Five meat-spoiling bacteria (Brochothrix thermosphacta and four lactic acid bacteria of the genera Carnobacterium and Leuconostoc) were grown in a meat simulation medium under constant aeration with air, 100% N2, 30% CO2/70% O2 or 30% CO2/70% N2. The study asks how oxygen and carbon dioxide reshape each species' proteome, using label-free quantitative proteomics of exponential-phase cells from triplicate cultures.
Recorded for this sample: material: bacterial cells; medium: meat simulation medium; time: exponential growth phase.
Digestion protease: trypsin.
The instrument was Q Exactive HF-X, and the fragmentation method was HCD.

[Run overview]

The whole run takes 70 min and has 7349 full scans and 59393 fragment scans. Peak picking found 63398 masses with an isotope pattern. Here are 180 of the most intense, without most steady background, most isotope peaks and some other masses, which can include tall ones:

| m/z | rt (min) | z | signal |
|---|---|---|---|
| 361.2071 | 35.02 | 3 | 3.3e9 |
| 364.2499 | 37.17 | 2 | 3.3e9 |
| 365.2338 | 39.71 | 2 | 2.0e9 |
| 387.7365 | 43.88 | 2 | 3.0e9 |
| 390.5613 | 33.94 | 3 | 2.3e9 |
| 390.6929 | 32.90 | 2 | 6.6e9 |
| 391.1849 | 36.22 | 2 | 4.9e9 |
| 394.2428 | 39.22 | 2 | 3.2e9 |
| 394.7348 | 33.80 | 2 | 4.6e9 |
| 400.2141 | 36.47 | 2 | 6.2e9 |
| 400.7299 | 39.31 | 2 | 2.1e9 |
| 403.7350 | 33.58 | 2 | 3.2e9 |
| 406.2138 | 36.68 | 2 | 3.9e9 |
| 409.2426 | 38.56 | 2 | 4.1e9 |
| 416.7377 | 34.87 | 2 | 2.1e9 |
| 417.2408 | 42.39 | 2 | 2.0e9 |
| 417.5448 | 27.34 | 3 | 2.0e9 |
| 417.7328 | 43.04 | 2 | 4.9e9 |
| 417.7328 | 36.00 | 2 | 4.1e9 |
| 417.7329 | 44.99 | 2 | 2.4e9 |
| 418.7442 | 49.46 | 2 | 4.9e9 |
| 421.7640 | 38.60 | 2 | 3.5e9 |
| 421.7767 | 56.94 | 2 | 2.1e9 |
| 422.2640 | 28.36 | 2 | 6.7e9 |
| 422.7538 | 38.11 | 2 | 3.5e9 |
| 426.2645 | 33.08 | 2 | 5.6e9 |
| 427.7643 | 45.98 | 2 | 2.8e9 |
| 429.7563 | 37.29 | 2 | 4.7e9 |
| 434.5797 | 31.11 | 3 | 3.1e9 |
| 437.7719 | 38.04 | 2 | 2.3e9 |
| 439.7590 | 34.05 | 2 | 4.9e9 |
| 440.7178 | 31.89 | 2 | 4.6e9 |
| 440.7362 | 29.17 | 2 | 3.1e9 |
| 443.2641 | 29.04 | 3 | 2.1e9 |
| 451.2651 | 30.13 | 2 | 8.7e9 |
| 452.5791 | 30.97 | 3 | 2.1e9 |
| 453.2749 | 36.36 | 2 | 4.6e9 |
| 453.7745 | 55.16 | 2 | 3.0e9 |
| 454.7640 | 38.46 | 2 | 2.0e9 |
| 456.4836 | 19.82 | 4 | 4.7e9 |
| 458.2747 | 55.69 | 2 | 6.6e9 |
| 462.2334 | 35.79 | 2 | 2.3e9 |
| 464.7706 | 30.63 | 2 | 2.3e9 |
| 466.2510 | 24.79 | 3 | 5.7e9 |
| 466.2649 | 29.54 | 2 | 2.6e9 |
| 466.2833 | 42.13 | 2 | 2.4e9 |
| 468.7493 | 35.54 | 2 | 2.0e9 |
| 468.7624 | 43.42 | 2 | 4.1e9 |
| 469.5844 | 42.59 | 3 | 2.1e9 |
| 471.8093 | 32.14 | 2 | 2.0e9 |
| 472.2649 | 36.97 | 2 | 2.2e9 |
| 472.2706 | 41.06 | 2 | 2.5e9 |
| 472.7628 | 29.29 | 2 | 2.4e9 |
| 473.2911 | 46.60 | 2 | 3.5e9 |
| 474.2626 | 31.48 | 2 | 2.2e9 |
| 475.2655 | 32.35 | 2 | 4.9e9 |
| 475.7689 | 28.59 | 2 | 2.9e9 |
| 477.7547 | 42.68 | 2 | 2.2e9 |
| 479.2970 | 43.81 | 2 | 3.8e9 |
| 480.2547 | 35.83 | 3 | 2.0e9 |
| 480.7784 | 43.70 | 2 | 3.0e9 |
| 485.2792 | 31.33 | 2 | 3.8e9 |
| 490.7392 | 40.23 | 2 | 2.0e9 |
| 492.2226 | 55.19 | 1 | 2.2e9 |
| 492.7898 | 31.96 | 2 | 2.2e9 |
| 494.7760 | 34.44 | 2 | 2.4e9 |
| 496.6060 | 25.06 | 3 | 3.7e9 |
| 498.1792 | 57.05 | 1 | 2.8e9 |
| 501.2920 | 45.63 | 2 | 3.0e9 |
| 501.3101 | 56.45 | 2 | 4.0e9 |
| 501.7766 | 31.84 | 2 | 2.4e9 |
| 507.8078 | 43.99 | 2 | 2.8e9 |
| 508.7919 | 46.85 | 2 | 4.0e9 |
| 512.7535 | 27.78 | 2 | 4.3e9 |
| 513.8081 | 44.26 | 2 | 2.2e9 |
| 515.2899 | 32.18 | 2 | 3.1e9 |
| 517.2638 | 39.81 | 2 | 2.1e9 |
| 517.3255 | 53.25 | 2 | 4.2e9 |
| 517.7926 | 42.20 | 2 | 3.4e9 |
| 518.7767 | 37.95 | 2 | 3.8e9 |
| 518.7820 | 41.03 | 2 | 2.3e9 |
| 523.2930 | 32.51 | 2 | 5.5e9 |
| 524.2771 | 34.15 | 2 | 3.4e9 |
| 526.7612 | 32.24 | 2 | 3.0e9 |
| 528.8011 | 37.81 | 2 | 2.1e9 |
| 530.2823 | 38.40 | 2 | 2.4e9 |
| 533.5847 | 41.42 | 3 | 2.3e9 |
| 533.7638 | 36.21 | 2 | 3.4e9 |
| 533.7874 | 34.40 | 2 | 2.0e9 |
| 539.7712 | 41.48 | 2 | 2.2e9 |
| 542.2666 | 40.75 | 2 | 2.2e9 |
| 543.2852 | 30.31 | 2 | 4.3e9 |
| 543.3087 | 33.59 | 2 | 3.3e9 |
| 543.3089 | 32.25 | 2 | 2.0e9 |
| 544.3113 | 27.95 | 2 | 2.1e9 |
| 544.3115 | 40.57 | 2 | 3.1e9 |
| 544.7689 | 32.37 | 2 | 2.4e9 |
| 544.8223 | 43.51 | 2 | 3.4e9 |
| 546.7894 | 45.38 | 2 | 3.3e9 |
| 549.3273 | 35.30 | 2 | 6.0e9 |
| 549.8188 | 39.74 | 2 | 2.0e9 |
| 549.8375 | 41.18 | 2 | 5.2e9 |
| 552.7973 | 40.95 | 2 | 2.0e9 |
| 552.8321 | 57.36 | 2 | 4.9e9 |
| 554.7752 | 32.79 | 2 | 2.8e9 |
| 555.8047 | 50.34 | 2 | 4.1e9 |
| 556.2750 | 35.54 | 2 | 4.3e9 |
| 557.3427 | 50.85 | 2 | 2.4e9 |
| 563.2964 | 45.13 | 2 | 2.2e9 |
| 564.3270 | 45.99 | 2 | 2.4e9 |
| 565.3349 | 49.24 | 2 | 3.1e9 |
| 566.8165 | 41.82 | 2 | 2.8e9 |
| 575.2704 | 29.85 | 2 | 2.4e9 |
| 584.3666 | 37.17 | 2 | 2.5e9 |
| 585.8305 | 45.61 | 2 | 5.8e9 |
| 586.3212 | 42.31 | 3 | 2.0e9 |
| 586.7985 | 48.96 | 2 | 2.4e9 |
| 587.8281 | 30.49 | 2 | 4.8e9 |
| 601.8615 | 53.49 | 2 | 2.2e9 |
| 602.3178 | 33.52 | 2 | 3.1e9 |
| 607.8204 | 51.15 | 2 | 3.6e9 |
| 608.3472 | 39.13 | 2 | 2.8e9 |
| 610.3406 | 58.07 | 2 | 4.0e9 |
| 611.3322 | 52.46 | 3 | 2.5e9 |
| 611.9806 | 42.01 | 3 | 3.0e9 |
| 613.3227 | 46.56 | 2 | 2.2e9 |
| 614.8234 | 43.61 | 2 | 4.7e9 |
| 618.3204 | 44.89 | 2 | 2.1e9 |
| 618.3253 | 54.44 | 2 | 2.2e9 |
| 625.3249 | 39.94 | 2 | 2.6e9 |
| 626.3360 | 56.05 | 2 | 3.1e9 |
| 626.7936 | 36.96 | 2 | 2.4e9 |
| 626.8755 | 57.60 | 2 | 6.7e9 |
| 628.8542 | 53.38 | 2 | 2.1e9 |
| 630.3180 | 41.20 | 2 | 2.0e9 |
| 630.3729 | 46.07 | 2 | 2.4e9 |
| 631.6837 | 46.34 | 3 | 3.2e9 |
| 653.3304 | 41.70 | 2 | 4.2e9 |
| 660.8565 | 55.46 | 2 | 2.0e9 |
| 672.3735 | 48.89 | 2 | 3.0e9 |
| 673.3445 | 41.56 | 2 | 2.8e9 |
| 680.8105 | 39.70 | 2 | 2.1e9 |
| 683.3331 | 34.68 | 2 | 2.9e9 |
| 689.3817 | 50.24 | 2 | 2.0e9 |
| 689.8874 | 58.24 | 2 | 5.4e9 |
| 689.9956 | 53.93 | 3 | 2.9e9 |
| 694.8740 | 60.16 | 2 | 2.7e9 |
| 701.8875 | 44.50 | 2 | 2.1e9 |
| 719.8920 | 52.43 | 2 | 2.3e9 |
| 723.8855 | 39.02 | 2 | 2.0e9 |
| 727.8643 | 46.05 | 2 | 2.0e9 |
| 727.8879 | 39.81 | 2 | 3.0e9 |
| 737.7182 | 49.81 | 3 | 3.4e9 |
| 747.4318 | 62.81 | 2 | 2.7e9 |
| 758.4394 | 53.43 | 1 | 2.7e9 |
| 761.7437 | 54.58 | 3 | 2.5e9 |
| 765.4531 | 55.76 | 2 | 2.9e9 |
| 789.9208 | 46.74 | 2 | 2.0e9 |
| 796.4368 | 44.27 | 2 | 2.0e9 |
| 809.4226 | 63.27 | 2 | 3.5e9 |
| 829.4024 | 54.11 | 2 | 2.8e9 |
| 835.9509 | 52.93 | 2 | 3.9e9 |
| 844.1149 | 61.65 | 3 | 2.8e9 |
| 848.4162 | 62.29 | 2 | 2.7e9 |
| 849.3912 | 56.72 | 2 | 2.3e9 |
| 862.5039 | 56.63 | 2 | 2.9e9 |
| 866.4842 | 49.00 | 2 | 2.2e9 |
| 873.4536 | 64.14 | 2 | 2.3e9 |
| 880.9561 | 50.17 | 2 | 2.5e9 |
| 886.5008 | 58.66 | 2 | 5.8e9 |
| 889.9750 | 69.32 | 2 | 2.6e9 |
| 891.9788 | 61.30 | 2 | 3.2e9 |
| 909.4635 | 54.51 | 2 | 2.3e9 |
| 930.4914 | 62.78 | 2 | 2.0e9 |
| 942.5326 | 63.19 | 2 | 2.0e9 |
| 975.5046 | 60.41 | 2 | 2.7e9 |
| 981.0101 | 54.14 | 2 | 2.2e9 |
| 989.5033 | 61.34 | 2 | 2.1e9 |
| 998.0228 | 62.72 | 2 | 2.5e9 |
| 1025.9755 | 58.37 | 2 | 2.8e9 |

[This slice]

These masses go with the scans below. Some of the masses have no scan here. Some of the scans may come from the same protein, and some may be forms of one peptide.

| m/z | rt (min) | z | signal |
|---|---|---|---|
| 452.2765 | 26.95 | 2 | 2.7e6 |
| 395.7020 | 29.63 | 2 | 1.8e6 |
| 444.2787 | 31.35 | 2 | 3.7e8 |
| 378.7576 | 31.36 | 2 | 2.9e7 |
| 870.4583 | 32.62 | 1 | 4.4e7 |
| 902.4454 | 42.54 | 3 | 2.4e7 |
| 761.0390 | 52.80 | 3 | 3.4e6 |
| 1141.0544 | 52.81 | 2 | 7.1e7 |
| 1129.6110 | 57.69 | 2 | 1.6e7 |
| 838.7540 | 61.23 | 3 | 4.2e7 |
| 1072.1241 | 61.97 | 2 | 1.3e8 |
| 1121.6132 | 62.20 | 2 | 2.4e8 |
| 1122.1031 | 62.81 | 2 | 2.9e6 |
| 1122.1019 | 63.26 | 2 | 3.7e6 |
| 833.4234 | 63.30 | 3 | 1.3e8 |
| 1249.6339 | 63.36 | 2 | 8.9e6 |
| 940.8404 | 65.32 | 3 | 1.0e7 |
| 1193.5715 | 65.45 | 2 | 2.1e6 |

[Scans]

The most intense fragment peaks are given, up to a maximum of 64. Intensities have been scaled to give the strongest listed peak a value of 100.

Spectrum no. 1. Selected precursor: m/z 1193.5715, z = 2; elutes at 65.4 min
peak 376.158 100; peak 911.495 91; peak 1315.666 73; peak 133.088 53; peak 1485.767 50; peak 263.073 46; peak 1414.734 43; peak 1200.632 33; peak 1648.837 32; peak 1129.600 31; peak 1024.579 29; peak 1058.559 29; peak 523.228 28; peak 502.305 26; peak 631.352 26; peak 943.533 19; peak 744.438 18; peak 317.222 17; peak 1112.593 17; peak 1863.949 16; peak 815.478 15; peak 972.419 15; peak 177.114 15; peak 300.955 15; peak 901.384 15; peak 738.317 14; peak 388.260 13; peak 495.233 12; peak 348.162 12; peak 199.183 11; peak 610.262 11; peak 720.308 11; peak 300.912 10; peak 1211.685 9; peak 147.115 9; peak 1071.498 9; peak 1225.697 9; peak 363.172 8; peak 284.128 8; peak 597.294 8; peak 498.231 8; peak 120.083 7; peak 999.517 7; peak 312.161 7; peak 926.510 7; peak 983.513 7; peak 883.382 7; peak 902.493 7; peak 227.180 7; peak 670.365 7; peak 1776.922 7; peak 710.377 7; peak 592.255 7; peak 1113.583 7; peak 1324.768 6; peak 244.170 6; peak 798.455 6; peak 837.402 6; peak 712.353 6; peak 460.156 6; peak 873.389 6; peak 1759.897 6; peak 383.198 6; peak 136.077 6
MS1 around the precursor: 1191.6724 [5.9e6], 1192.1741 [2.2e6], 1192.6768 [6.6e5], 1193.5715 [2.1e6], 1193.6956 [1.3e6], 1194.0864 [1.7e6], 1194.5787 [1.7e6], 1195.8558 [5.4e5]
Peptide: M[+15.9949]DLFSQYAVDAADQALENAGLK, probability 0.90
Protein: 3-oxoacyl-[acyl-carrier-protein] synthase 2 (fabF, A0A9Q3SY25)
Assignments: y1 at 147.115, y3 at 317.222, y4 at 388.260, y5 at 502.305, y6 at 631.352, y7 at 744.438, y8 at 815.478, y9 at 943.533, y10 at 1058.559, y11 at 1129.600, y12 at 1200.632, y13 at 1315.666, y14 at 1414.734, y15 at 1485.767, y16 at 1648.837, y18 at 1863.949, b2 at 263.073, b3 at 376.158, b4 at 523.228, b5 at 610.262, b6 at 738.317, b7 at 901.384, b8 at 972.419, b9 at 1071.498, y9-NH3 at 926.510, b3-CH4SO at 312.161, b5-H2O at 592.255, b6-H2O at 720.308, b7-H2O at 883.382, a3 at 348.162, a4 at 495.233, a7 at 873.389, int. FSQ at 363.172, immonium F at 120.083, immonium Y at 136.077

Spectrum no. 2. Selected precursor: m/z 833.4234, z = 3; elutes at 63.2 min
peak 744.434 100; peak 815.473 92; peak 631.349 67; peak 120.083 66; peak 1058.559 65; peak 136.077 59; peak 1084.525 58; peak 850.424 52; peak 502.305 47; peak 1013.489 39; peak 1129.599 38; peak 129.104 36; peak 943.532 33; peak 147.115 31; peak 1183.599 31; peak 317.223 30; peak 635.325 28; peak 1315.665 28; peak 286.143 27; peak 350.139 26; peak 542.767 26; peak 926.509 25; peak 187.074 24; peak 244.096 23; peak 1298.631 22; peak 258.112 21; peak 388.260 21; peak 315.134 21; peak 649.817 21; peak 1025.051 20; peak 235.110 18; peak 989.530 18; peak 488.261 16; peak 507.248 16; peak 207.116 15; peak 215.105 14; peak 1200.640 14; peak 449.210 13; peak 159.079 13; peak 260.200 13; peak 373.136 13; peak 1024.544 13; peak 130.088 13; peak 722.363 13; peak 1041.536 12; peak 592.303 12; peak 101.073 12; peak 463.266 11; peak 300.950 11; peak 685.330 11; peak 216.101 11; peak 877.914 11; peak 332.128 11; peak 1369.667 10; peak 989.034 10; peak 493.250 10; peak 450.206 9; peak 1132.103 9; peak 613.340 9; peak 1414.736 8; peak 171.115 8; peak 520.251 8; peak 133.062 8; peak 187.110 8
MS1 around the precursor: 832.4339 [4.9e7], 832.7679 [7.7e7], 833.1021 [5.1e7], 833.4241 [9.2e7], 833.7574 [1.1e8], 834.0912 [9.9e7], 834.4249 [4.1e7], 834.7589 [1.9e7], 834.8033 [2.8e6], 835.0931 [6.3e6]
Against scan 1, the neutral mass is about 112.12 Da heavier. Recurring here: scan 1's y7, y8, y9, y10, y11, y12, y13 and y14. Shifted by that mass: scan 1's b6 to 850.424 (b7 here), b7 to 1013.489 (b8 here), b8 to 1084.525 (b9 here), b9 to 1183.599 (b10 here).
Peptide: KMDLFSQYAVDAADQALENAGLK, probability 0.99
Protein: 3-oxoacyl-[acyl-carrier-protein] synthase 2 (fabF, A0A9Q3SY25)
Assignments: y1 at 147.115, y2 at 260.200, y3 at 317.223, y4 at 388.260, y5 at 502.305, y6 at 631.349, y7 at 744.434, y8 at 815.473, y9 at 943.532, y10 at 1058.559, y11 at 1129.599, y12 at 1200.640, y13 at 1315.665, y14 at 1414.736, b4 at 488.261, b5 at 635.325, b6 at 722.363, b7 at 850.424, b8 at 1013.489, b8 2+ at 507.248, b9 at 1084.525, b9 2+ at 542.767, b10 at 1183.599, b10 2+ at 592.303, b11 at 1298.631, b11 2+ at 649.817, b12 at 1369.667, b12 2+ at 685.330, b16 2+ at 877.914, y1-H2O at 129.104, y1-NH3 at 130.088, y6-H2O at 613.340, y9-NH3 at 926.509, y9-H2O 2+ at 463.266, y10-NH3 at 1041.536, int. DA-CO at 159.079, int. AV at 171.115, int. DA at 187.074, int. VD-CO at 187.110, int. FS-CO at 207.116, int. VD at 215.105, int. SQ at 216.101, int. FS at 235.110, int. DQ at 244.096, int. DAA at 258.112, int. AVD at 286.143, int. ADQ at 315.134, int. YAVD at 449.210, int. SQYA at 450.206, immonium Q at 101.073, immonium F at 120.083, immonium Y at 136.077

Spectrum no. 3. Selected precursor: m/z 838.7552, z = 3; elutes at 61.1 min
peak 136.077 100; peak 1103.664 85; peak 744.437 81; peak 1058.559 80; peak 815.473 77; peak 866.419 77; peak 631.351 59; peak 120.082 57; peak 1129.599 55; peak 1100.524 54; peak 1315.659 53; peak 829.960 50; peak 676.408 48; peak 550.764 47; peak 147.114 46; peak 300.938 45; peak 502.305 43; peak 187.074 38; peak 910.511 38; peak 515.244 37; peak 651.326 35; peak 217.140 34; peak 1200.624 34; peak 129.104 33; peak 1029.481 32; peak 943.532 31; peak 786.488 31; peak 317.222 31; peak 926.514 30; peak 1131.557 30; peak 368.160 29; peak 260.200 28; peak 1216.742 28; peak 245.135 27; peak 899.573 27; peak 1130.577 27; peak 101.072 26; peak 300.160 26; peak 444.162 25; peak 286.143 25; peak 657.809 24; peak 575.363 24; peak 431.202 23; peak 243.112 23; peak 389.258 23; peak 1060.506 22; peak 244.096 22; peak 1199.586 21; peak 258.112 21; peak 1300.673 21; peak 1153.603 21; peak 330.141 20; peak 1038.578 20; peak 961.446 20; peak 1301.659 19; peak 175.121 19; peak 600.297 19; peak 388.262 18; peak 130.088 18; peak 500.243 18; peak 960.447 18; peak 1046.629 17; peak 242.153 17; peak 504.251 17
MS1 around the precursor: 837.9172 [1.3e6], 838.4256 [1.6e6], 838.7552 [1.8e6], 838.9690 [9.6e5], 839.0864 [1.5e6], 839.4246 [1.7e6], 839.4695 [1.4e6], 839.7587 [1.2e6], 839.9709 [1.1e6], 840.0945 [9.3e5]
Relative to scan 2, this peptide measures about 16.00 Da heavier. Recurring here: scan 2's y6, y7, y8, y9, y10, y11, y12 and y13. Shifted by that mass, divided by the ion's charge: scan 2's b4 to 504.251, b5 to 651.326, b7 to 866.419, b8 to 1029.481, b8 2+ to 515.244.
Peptide: KM[+15.9949]DLFSQYAVDAADQALENAGLK, probability 0.99
Protein: 3-oxoacyl-[acyl-carrier-protein] synthase 2 (fabF, A0A9Q3SY25)
Assignments: y1 at 147.114, y2 at 260.200, y3 at 317.222, y4 at 388.262, y5 at 502.305, y6 at 631.351, y7 at 744.437, y8 at 815.473, y9 at 943.532, y10 at 1058.559, y11 at 1129.599, y12 at 1200.624, y13 at 1315.659, b4 at 504.251, b5 at 651.326, b7 at 866.419, b8 at 1029.481, b8 2+ at 515.244, b9 at 1100.524, b9 2+ at 550.764, b10 at 1199.586, b10 2+ at 600.297, b11 2+ at 657.809, y1-H2O at 129.104, y1-NH3 at 130.088, y9-NH3 at 926.514, int. DA at 187.074, int. AGL at 242.153, int. NAG at 243.112, int. DQ at 244.096, int. AVD at 286.143, immonium Q at 101.072, immonium F at 120.082, immonium Y at 136.077
Likely co-fragmented peptide: EAGELLATEGIQFDQAYTSVLTR, 3+, precursor 838.10. Ions: y1 at 175.121, b3 at 258.112, y3 at 389.258, b5 at 500.243, y6 at 676.408, y8 at 910.511, y10 at 1153.603, y11 at 1300.673

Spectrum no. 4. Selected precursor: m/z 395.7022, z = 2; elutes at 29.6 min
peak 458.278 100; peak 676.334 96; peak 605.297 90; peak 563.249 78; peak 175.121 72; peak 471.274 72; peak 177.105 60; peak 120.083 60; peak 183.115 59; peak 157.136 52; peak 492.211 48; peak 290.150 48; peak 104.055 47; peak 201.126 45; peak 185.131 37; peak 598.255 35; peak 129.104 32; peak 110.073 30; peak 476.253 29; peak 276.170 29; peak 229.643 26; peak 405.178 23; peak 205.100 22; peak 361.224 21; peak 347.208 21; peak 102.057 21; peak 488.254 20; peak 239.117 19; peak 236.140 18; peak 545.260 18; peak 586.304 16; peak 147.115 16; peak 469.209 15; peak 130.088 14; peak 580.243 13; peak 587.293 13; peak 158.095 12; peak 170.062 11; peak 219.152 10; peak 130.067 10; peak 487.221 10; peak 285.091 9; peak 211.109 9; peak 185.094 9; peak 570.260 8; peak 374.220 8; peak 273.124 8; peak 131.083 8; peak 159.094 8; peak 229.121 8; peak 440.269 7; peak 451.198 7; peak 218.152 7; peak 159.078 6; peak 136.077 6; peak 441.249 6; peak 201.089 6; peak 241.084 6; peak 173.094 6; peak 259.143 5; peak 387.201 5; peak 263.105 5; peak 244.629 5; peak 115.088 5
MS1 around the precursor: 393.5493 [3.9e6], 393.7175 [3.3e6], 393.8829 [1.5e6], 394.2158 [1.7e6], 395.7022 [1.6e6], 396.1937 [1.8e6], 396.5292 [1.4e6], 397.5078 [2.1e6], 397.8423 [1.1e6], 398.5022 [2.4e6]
Peptide: GFDPAQR, probability 0.95
Protein: 3-oxoacyl-[acyl-carrier-protein] synthase 2 (fabF, A0A9Q3SY25)
Assignments: y1 at 175.121, y3 at 374.220, y4 at 471.274, y4 2+ at 236.140, y5 at 586.304, b2 at 205.100, y1-NH3 at 158.095, a2 at 177.105, immonium F at 120.083

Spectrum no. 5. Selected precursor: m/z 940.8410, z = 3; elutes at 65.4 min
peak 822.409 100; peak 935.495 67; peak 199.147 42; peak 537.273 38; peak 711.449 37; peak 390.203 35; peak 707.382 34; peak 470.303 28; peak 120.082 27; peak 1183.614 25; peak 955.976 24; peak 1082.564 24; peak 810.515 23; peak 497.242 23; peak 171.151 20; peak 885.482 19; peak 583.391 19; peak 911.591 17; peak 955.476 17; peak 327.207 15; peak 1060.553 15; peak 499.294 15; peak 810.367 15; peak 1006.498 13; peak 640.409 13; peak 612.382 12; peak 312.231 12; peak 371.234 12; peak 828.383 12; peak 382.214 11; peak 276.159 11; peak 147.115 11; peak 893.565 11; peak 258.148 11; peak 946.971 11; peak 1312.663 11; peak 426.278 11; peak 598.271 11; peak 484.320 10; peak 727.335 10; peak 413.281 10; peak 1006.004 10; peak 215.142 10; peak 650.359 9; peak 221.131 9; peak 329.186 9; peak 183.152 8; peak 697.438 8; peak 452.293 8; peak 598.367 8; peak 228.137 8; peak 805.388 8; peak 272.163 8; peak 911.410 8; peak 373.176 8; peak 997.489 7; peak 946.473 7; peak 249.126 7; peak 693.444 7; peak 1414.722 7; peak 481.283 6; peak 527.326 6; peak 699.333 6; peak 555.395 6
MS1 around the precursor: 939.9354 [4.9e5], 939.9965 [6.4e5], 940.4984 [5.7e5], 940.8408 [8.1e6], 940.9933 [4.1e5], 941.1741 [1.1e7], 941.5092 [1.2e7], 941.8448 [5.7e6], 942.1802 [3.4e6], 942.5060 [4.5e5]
Peptide: VVITGLGAVTPLGNDTETFLN[+0.9840]GIFNEK, probability 0.99
Protein: 3-oxoacyl-[acyl-carrier-protein] synthase 2 (fabF, A0A9Q3SY25)
Assignments: y1 at 147.115, y2 at 276.159, y3 at 390.203, y4 at 537.273, y5 at 650.359, y6 at 707.382, y7 at 822.409, y8 at 935.495, y9 at 1082.564, y10 at 1183.614, y11 at 1312.663, y17 2+ at 955.476, y18 2+ at 1006.004, b2 at 199.147, b3 at 312.231, b4 at 413.281, b5 at 470.303, b6 at 583.391, b7 at 640.409, b8 at 711.449, b9 at 810.515, y2-H2O at 258.148, y3-NH3 at 373.176, y7-NH3 at 805.388, y17-H2O 2+ at 946.473, y18-NH3 2+ at 997.489, b5-H2O at 452.293, b8-H2O at 693.444, b10-H2O at 893.565, a2 at 171.151, a6 at 555.395, int. IT at 215.142, int. TF-CO at 221.131, int. GLG at 228.137, int. TF at 249.126, int. ITG at 272.163, int. TGLG at 329.186, int. VITG at 371.234, int. PLGN at 382.214, int. PLGND at 497.242, immonium F at 120.082, y17-H2O 2+ 13C at 946.971, y17 2+ 13C at 955.976, y18 2+ 13C at 1006.498

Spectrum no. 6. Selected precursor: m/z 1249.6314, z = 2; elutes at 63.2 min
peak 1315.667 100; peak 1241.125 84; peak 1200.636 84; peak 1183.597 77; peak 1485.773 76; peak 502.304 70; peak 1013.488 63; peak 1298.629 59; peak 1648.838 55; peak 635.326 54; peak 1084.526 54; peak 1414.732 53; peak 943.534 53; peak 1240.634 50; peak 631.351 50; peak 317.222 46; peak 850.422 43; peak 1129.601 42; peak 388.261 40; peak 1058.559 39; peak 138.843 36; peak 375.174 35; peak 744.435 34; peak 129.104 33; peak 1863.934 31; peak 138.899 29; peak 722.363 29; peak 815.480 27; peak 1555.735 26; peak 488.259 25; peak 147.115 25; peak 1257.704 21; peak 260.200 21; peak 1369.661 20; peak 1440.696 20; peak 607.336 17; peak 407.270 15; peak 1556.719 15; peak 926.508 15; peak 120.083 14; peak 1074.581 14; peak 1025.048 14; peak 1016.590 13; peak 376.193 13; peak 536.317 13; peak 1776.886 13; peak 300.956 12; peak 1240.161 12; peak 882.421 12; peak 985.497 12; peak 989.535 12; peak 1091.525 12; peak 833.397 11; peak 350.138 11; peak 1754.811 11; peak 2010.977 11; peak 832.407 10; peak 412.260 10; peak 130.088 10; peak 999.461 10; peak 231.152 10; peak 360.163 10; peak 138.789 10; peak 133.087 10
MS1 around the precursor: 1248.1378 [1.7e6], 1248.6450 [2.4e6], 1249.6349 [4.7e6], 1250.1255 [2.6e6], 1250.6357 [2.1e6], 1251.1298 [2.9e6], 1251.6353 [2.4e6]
The same neutral mass as scan 2, at another charge and at about the same time. Shared peaks include scan 2's y7, y8, y9, y10, y11, y12, y13 and y14.
Peptide: KMDLFSQYAVDAADQALENAGLK, probability 0.99
Protein: 3-oxoacyl-[acyl-carrier-protein] synthase 2 (fabF, A0A9Q3SY25)
Assignments: y1 at 147.115, y2 at 260.200, y3 at 317.222, y4 at 388.261, y5 at 502.304, y6 at 631.351, y7 at 744.435, y8 at 815.480, y9 at 943.534, y10 at 1058.559, y11 at 1129.601, y12 at 1200.636, y13 at 1315.667, y14 at 1414.732, y15 at 1485.773, y16 at 1648.838, y17 at 1776.886, y18 at 1863.934, b3 at 375.174, b4 at 488.259, b5 at 635.326, b6 at 722.363, b7 at 850.422, b8 at 1013.488, b9 at 1084.526, b10 at 1183.597, b11 at 1298.629, b12 at 1369.661, b13 at 1440.696, b14 at 1555.735, b16 at 1754.811, b20 2+ at 1091.525, y1-H2O at 129.104, y1-NH3 at 130.088, y9-NH3 at 926.508, b7-H2O at 832.407, b7-NH3 at 833.397, a5 at 607.336, a8 at 985.497, parent-H2O 2+ at 1240.634, parent-NH3 2+ at 1241.125, int. MDL at 360.163, int. DLF at 376.193, immonium F at 120.083

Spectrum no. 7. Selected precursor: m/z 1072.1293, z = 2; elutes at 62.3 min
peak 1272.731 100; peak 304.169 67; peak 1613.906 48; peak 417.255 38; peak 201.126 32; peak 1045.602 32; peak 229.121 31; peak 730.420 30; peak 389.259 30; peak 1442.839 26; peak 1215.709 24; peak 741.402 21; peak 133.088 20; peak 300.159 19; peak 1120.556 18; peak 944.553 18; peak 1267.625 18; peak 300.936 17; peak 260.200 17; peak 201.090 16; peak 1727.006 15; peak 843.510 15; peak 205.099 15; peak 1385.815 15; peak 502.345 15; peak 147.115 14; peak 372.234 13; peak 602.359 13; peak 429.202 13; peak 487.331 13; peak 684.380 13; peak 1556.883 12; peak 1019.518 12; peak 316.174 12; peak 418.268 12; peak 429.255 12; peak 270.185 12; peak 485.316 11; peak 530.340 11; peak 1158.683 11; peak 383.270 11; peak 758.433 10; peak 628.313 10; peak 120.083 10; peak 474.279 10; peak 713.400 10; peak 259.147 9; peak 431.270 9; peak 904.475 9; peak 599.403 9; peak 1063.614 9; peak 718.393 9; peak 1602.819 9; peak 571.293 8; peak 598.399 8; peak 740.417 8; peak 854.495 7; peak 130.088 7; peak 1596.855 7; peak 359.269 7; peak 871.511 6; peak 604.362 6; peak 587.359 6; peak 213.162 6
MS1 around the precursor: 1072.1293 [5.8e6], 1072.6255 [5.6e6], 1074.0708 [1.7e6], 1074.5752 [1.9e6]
Peptide: FGVILGNGIGGLTTIQDQVIK, probability 0.99
Protein: 3-oxoacyl-[acyl-carrier-protein] synthase 2 (fabF, A0A9Q3SY25)
Assignments: y1 at 147.115, y2 at 260.200, y3 at 359.269, y4 at 487.331, y5 at 602.359, y6 at 730.420, y7 at 843.510, y8 at 944.553, y9 at 1045.602, y10 at 1158.683, y11 at 1215.709, y12 at 1272.731, y13 at 1385.815, y14 at 1442.839, y15 at 1556.883, y16 at 1613.906, y17 at 1727.006, b2 at 205.099, b3 at 304.169, b4 at 417.255, b5 at 530.340, b6 at 587.359, b8 at 758.433, b9 at 871.511, y1-NH3 at 130.088, b7-NH3 at 684.380, b8-H2O at 740.417, b8-NH3 at 741.402, b9-NH3 at 854.495, a4 at 389.259, a5 at 502.345, parent-NH3 2+ at 1063.614, int. VI at 213.162, int. GVI at 270.185, int. GVIL at 383.270, immonium F at 120.083

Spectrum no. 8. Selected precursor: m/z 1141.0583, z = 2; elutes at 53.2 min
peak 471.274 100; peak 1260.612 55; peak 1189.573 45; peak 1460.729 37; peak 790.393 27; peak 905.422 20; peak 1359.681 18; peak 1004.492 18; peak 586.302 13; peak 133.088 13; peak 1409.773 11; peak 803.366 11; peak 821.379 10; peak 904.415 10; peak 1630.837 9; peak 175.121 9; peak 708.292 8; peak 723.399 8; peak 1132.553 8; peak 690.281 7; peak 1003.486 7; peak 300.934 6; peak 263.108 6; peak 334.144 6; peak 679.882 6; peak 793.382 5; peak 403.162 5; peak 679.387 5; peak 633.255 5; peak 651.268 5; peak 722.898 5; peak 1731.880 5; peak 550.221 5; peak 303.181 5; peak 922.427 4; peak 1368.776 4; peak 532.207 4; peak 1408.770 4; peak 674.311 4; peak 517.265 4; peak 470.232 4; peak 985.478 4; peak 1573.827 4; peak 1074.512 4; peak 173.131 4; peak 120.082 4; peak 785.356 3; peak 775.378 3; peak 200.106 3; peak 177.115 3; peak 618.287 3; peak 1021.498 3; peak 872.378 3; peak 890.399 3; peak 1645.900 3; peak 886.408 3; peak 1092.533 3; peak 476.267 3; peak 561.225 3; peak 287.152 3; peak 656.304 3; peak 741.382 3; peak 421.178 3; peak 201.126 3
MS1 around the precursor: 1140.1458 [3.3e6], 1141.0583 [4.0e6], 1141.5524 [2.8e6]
Compared with scan 4, the neutral mass is about 1490.71 Da heavier. Shared peaks include scan 4's y1, y4 and y5.
Peptide: FDASETGITVAGQVDGFDPAQR, probability 0.99
Protein: 3-oxoacyl-[acyl-carrier-protein] synthase 2 (fabF, A0A9Q3SY25)
Assignments: y1 at 175.121, y2 at 303.181, y4 at 471.274, y5 at 586.302, y7 at 790.393, y8 at 905.422, y9 at 1004.492, y10 at 1132.553, y11 at 1189.573, y12 at 1260.612, y13 at 1359.681, y14 at 1460.729, y15 at 1573.827, y16 at 1630.837, y17 at 1731.880, b2 at 263.108, b3 at 334.144, b4 at 421.178, b5 at 550.221, b6 at 651.268, b7 at 708.292, b8 at 821.379, b9 at 922.427, b10 at 1021.498, b11 at 1092.533, b4-H2O at 403.162, b5-H2O at 532.207, b6-H2O at 633.255, b7-H2O at 690.281, b8-H2O at 803.366, b9-H2O at 904.415, b10-H2O at 1003.486, a8 at 793.382, int. TV-CO at 173.131, int. AQ at 200.106, int. TV at 201.126, immonium F at 120.082

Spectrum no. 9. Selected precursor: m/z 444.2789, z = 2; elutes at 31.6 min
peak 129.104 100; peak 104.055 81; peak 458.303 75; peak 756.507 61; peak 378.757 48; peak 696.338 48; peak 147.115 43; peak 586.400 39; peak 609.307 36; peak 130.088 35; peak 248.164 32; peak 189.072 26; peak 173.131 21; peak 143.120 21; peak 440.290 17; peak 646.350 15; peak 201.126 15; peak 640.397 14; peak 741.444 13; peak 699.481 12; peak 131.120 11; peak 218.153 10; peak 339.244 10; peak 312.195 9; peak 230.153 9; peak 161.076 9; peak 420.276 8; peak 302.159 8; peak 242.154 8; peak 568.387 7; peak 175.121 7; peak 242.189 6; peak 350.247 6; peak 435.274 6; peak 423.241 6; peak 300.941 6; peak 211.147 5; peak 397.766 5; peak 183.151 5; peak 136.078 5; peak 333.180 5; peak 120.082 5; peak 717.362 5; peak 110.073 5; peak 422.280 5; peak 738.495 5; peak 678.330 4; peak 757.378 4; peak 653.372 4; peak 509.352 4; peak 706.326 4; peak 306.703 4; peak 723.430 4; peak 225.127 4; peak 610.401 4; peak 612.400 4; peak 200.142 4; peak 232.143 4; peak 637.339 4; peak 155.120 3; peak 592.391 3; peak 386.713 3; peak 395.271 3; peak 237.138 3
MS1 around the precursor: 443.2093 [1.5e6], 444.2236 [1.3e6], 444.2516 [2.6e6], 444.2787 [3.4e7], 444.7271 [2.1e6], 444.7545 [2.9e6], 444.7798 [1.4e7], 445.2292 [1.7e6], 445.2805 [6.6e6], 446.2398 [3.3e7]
Peptide: MGIKPITK, probability 0.99
Protein: 3-oxoacyl-[acyl-carrier-protein] synthase 2 (fabF, A0A9Q3SY25)
Assignments: y1 at 147.115, y2 at 248.164, y4 at 458.303, y5 at 586.400, y6 at 699.481, y6 2+ at 350.247, y7 at 756.507, y7 2+ at 378.757, b2 at 189.072, b3 at 302.159, b6 at 640.397, b7 at 741.444, y1-H2O at 129.104, y1-NH3 at 130.088, y2-H2O at 230.153, y4-H2O at 440.290, y5-H2O at 568.387, y7-H2O at 738.495, b7-H2O at 723.430, a2 at 161.076, a6 at 612.400, parent-H2O 2+ at 435.274, int. PI-CO at 183.151, int. PI at 211.147, int. IK at 242.189, int. PIT at 312.195, int. IKP at 339.244, immonium M at 104.055

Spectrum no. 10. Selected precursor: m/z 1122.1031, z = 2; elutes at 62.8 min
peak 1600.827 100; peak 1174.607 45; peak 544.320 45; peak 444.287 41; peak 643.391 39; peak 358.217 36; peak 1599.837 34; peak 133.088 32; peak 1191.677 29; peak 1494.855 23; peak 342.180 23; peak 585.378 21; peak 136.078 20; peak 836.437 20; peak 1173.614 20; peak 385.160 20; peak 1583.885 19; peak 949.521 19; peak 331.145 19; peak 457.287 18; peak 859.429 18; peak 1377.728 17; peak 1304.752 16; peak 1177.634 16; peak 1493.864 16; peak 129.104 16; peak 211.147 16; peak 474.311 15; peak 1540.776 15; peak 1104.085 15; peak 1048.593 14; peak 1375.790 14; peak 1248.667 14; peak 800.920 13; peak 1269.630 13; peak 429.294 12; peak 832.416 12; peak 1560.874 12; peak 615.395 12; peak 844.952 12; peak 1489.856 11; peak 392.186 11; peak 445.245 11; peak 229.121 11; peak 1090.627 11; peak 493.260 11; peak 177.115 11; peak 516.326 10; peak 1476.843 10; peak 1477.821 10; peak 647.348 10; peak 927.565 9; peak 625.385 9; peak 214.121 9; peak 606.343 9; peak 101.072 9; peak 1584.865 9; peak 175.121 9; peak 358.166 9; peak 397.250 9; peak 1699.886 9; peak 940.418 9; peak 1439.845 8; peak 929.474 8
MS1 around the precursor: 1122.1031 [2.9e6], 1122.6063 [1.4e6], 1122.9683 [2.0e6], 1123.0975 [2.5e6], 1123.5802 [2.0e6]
Peptide: VSPLFVPESIPNMVSGN[+0.9840]VSLR, probability 0.60 or VSPLFVPESIPN[+0.9840]MVSGNVSLR, probability 0.25
Positional isomers that this scan does not fully resolve.
Protein: 3-oxoacyl-[acyl-carrier-protein] synthase 2 (fabF, A0A9Q3SY25)
Assignments (best match): y1 at 175.121, y4 at 474.311, y11 at 1174.607, y15 at 1600.827, y15 2+ at 800.920, y16 at 1699.886, b4 at 397.250, b5 at 544.320, b6 at 643.391, y3-NH3 at 358.217, y4-NH3 at 457.287, b6-H2O at 625.385, a5 at 516.326, a6 at 615.395

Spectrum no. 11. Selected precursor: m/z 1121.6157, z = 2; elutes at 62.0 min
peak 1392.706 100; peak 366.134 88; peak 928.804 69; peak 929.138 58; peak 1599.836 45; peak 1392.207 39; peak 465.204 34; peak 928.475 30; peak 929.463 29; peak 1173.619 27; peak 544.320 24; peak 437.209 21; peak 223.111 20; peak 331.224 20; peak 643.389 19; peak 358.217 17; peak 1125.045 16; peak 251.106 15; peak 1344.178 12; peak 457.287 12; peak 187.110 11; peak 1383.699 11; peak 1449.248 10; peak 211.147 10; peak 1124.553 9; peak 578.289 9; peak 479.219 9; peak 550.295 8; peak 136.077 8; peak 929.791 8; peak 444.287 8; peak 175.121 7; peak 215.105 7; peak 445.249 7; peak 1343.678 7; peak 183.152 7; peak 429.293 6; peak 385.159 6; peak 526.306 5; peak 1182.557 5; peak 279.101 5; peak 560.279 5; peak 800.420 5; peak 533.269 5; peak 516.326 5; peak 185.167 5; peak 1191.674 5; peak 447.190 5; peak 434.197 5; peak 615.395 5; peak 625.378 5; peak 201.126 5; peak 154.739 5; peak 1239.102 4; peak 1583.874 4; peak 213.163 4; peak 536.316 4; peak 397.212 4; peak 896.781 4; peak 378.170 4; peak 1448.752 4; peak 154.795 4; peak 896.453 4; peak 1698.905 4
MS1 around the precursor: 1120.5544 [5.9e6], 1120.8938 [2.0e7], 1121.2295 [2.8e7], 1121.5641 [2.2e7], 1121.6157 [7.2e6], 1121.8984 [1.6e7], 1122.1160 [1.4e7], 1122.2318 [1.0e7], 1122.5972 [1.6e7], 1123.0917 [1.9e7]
Peptide: VSPLFVPESIPNMVSGNVSLR, probability 0.90
Protein: 3-oxoacyl-[acyl-carrier-protein] synthase 2 (fabF, A0A9Q3SY25)
Assignments: y1 at 175.121, y11 at 1173.619, y15 at 1599.836, y15 2+ at 800.420, y16 at 1698.905, b2 at 187.110, b5 at 544.320, b6 at 643.389, y3-NH3 at 358.217, y4-NH3 at 457.287, b5-H2O at 526.306, b6-H2O at 625.378, a5 at 516.326, a6 at 615.395

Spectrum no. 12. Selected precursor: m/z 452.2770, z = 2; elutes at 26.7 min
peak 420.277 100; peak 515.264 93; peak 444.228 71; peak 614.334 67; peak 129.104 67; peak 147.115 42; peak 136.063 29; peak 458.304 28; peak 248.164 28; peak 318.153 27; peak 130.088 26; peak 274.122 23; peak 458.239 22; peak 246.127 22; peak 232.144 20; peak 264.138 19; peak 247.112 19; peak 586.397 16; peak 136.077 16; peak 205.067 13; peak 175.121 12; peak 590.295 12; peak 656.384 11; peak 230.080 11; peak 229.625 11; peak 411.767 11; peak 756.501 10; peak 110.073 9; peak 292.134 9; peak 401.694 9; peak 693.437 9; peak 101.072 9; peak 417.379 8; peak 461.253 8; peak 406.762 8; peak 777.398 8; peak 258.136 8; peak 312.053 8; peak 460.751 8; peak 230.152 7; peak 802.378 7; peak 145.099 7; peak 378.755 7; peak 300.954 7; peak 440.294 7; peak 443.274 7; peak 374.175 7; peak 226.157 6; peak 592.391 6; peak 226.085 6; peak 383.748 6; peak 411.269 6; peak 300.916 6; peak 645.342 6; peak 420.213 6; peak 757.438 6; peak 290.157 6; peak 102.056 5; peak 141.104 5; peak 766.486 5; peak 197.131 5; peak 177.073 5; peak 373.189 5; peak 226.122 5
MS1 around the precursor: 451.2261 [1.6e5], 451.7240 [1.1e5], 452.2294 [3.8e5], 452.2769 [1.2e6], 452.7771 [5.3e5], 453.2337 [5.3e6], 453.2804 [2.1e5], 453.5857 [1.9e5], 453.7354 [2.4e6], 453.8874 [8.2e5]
Relative to scan 9, this peptide measures about 16.00 Da heavier. The peaks in common include scan 9's y1, y2, y4, y5, y7 and y7 2+. Shifted by that mass: that scan's b2 to 205.067, b3 to 318.153, b6 to 656.384, b7 to 757.438.
Peptide: M[+15.9949]GIKPITK, probability 0.99
Protein: 3-oxoacyl-[acyl-carrier-protein] synthase 2 (fabF, A0A9Q3SY25)
Assignments: y1 at 147.115, y2 at 248.164, y4 at 458.304, y5 at 586.397, y7 at 756.501, y7 2+ at 378.755, b2 at 205.067, b3 at 318.153, b6 at 656.384, b7 at 757.438, y1-H2O at 129.104, y1-NH3 at 130.088, y2-H2O at 230.152, y4-H2O at 440.294, b6-CH4SO at 592.391, b7-CH4SO at 693.437, a2 at 177.073, a3 at 290.157, parent-CH4SO 2+ at 420.277, parent-H2O 2+ at 443.274

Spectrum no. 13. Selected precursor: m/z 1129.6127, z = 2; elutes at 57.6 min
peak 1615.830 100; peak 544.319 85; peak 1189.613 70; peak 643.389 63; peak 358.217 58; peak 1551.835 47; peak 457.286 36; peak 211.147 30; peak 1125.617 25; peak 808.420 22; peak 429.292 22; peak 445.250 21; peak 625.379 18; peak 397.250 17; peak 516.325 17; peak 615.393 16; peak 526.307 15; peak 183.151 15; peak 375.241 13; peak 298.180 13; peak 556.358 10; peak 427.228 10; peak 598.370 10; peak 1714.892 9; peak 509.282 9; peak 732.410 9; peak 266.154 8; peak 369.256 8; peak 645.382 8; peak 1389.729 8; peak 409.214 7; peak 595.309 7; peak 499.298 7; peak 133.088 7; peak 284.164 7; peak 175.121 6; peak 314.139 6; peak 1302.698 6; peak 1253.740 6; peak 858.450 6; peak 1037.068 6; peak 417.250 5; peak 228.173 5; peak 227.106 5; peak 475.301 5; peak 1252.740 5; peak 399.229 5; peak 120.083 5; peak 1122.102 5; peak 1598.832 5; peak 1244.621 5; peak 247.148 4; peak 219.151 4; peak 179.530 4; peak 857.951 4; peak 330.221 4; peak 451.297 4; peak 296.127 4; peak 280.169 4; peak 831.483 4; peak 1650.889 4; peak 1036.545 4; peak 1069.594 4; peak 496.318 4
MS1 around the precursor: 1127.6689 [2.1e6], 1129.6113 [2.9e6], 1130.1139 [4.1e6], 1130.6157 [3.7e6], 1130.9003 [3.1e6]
Relative to scan 11, this peptide measures about 15.99 Da heavier. Recurring here: scan 11's b5, b6 and y1. Shifted by that mass, divided by the ion's charge: scan 11's y11 to 1189.613, y15 to 1615.830, y15 2+ to 808.420, y16 to 1714.892.
Peptide: VSPLFVPESIPNM[+15.9949]VSGNVSLR, probability 0.99
Protein: 3-oxoacyl-[acyl-carrier-protein] synthase 2 (fabF, A0A9Q3SY25)
Assignments: y1 at 175.121, y3 at 375.241, y6 at 645.382, y7 at 732.410, y8 at 831.483, y11 at 1189.613, y11 2+ at 595.309, y12 at 1302.698, y13 at 1389.729, y15 at 1615.830, y15 2+ at 808.420, y16 at 1714.892, y16 2+ at 857.951, y19 2+ at 1036.545, b3 at 284.164, b4 at 397.250, b5 at 544.319, b6 at 643.389, b10 at 1069.594, y3-NH3 at 358.217, y4-NH3 at 457.286, y11-CH4SO at 1125.617, y15-CH4SO at 1551.835, b3-H2O at 266.154, b5-H2O at 526.307, b6-H2O at 625.379, a4 at 369.256, a5 at 516.325, a6 at 615.393, int. PL-CO at 183.151, int. PL at 211.147, int. FV-CO at 219.151, int. PE at 227.106, int. FV at 247.148, int. SPL-H2O at 280.169, int. PES-H2O at 296.127, int. SPL at 298.180, int. PES at 314.139, int. SPLF at 445.250, immonium F at 120.083, y16 2+ 13C at 858.450

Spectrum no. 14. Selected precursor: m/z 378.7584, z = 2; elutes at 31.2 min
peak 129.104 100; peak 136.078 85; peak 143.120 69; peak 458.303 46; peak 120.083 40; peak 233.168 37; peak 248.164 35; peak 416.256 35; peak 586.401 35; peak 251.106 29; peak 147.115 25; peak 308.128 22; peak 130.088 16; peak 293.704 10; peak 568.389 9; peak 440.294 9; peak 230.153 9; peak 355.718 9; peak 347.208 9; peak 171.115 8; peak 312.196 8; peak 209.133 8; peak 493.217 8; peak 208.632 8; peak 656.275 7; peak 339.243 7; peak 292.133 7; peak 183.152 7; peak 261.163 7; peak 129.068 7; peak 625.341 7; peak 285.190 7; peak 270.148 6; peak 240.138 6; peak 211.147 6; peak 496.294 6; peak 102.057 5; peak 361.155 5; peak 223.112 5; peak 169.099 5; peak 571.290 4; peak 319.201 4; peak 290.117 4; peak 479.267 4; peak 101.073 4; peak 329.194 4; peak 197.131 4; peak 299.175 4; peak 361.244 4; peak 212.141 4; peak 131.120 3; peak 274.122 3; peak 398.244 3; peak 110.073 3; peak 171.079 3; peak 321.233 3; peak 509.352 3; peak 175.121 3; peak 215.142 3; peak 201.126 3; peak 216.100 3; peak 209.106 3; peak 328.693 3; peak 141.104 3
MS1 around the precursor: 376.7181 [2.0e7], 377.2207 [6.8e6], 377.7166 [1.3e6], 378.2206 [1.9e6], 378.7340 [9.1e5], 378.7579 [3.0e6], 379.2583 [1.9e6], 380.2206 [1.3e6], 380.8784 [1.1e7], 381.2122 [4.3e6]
Relative to scan 9, this peptide measures about 131.04 Da lighter. The two peak together, so the shorter may have broken off the longer in the ion source. Shared peaks include that scan's y1, y2, y4 and y5. Moved by the same mass: scan 9's b3 to 171.115 (b2 here), b6 to 509.352 (b5 here).
Peptide: GIKPITK, probability 0.98
Protein: 3-oxoacyl-[acyl-carrier-protein] synthase 2 (fabF, A0A9Q3SY25)
Assignments: y1 at 147.115, y2 at 248.164, y4 at 458.303, y5 at 586.401, y5 2+ at 293.704, b2 at 171.115, b5 at 509.352, y1-H2O at 129.104, y1-NH3 at 130.088, y2-H2O at 230.153, y4-H2O at 440.294, y5-H2O at 568.389, y5-NH3 2+ at 285.190, a2 at 143.120, int. PIT at 312.196, int. IKP at 339.243

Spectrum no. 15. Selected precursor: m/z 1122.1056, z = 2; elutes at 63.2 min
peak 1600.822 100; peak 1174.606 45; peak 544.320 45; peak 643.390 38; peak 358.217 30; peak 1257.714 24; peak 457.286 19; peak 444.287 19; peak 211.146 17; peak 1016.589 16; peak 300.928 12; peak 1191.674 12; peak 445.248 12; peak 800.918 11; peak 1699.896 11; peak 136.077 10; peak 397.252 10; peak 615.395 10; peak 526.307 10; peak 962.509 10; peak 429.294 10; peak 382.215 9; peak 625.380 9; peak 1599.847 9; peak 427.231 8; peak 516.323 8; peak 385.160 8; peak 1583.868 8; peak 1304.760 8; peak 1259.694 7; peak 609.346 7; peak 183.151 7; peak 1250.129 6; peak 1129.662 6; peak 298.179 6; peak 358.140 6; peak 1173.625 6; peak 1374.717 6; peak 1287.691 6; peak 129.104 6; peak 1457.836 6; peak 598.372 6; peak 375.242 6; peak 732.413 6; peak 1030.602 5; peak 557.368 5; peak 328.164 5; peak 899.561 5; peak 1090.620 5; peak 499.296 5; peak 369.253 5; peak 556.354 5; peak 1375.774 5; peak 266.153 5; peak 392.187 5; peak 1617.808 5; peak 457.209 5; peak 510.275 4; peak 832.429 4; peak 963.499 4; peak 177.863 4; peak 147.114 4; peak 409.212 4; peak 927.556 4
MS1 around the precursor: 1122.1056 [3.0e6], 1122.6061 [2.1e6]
Against scan 11, this peptide measures about 0.98 Da heavier. Recurring here: scan 11's b5 and b6. Shifted by that mass, divided by the ion's charge: scan 11's y11 to 1174.606, y15 to 1600.822, y15 2+ to 800.918, y16 to 1699.896.
Peptide: VSPLFVPESIPN[+0.9840]MVSGNVSLR, probability 0.80
Protein: 3-oxoacyl-[acyl-carrier-protein] synthase 2 (fabF, A0A9Q3SY25), if the peptide is right
Assignments: y3 at 375.242, y7 at 732.413, y9 at 962.509, y11 at 1174.606, y12 at 1287.691, y13 at 1374.717, y15 at 1600.822, y15 2+ at 800.918, y16 at 1699.896, b4 at 397.252, b5 at 544.320, b6 at 643.390, y3-NH3 at 358.217, y4-NH3 at 457.286, b3-H2O at 266.153, b5-H2O at 526.307, b6-H2O at 625.380, a4 at 369.253, a5 at 516.323, a6 at 615.395, int. PL-CO at 183.151, int. PL at 211.146, int. SPL at 298.179, int. SPLF at 445.248

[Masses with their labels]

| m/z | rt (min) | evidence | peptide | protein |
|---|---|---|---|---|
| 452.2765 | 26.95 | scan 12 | M[+15.9949]GIKPITK | fabF |
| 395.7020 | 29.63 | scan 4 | GFDPAQR | fabF |
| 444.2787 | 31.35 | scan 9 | MGIKPITK | fabF |
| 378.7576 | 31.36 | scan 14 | GIKPITK | fabF |
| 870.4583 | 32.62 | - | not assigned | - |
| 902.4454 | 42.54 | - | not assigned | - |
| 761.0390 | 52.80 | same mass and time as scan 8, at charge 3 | FDASETGITVAGQVDGFDPAQR | fabF |
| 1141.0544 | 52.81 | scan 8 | FDASETGITVAGQVDGFDPAQR | fabF |
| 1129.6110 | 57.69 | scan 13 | VSPLFVPESIPNM[+15.9949]VSGNVSLR | fabF |
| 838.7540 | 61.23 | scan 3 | KM[+15.9949]DLFSQYAVDAADQALENAGLK | fabF |
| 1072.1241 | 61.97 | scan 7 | FGVILGNGIGGLTTIQDQVIK | fabF |
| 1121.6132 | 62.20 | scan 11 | VSPLFVPESIPNMVSGNVSLR | fabF |
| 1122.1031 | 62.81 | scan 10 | VSPLFVPESIPNMVSGN[+0.9840]VSLR (site uncertain) | fabF |
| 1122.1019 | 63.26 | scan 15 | VSPLFVPESIPN[+0.9840]MVSGNVSLR (uncertain) | fabF, if the peptide is right |
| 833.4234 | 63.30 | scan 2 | KMDLFSQYAVDAADQALENAGLK | fabF |
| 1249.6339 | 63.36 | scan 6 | KMDLFSQYAVDAADQALENAGLK | fabF |
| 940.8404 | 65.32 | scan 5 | VVITGLGAVTPLGNDTETFLN[+0.9840]GIFNEK | fabF |
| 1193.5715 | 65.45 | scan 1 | M[+15.9949]DLFSQYAVDAADQALENAGLK | fabF |

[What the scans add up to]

- Scans 1, 2, 3, 4, 5, 6, 7, 8, 9, 10, 11, 12, 13 and 14: 9 peptides of 3-oxoacyl-[acyl-carrier-protein] synthase 2 (fabF, A0A9Q3SY25). These scans cover residues 4-60, 68-90, 107-127 and 136-156 of its 420 residues. Scan 15 may belong here too.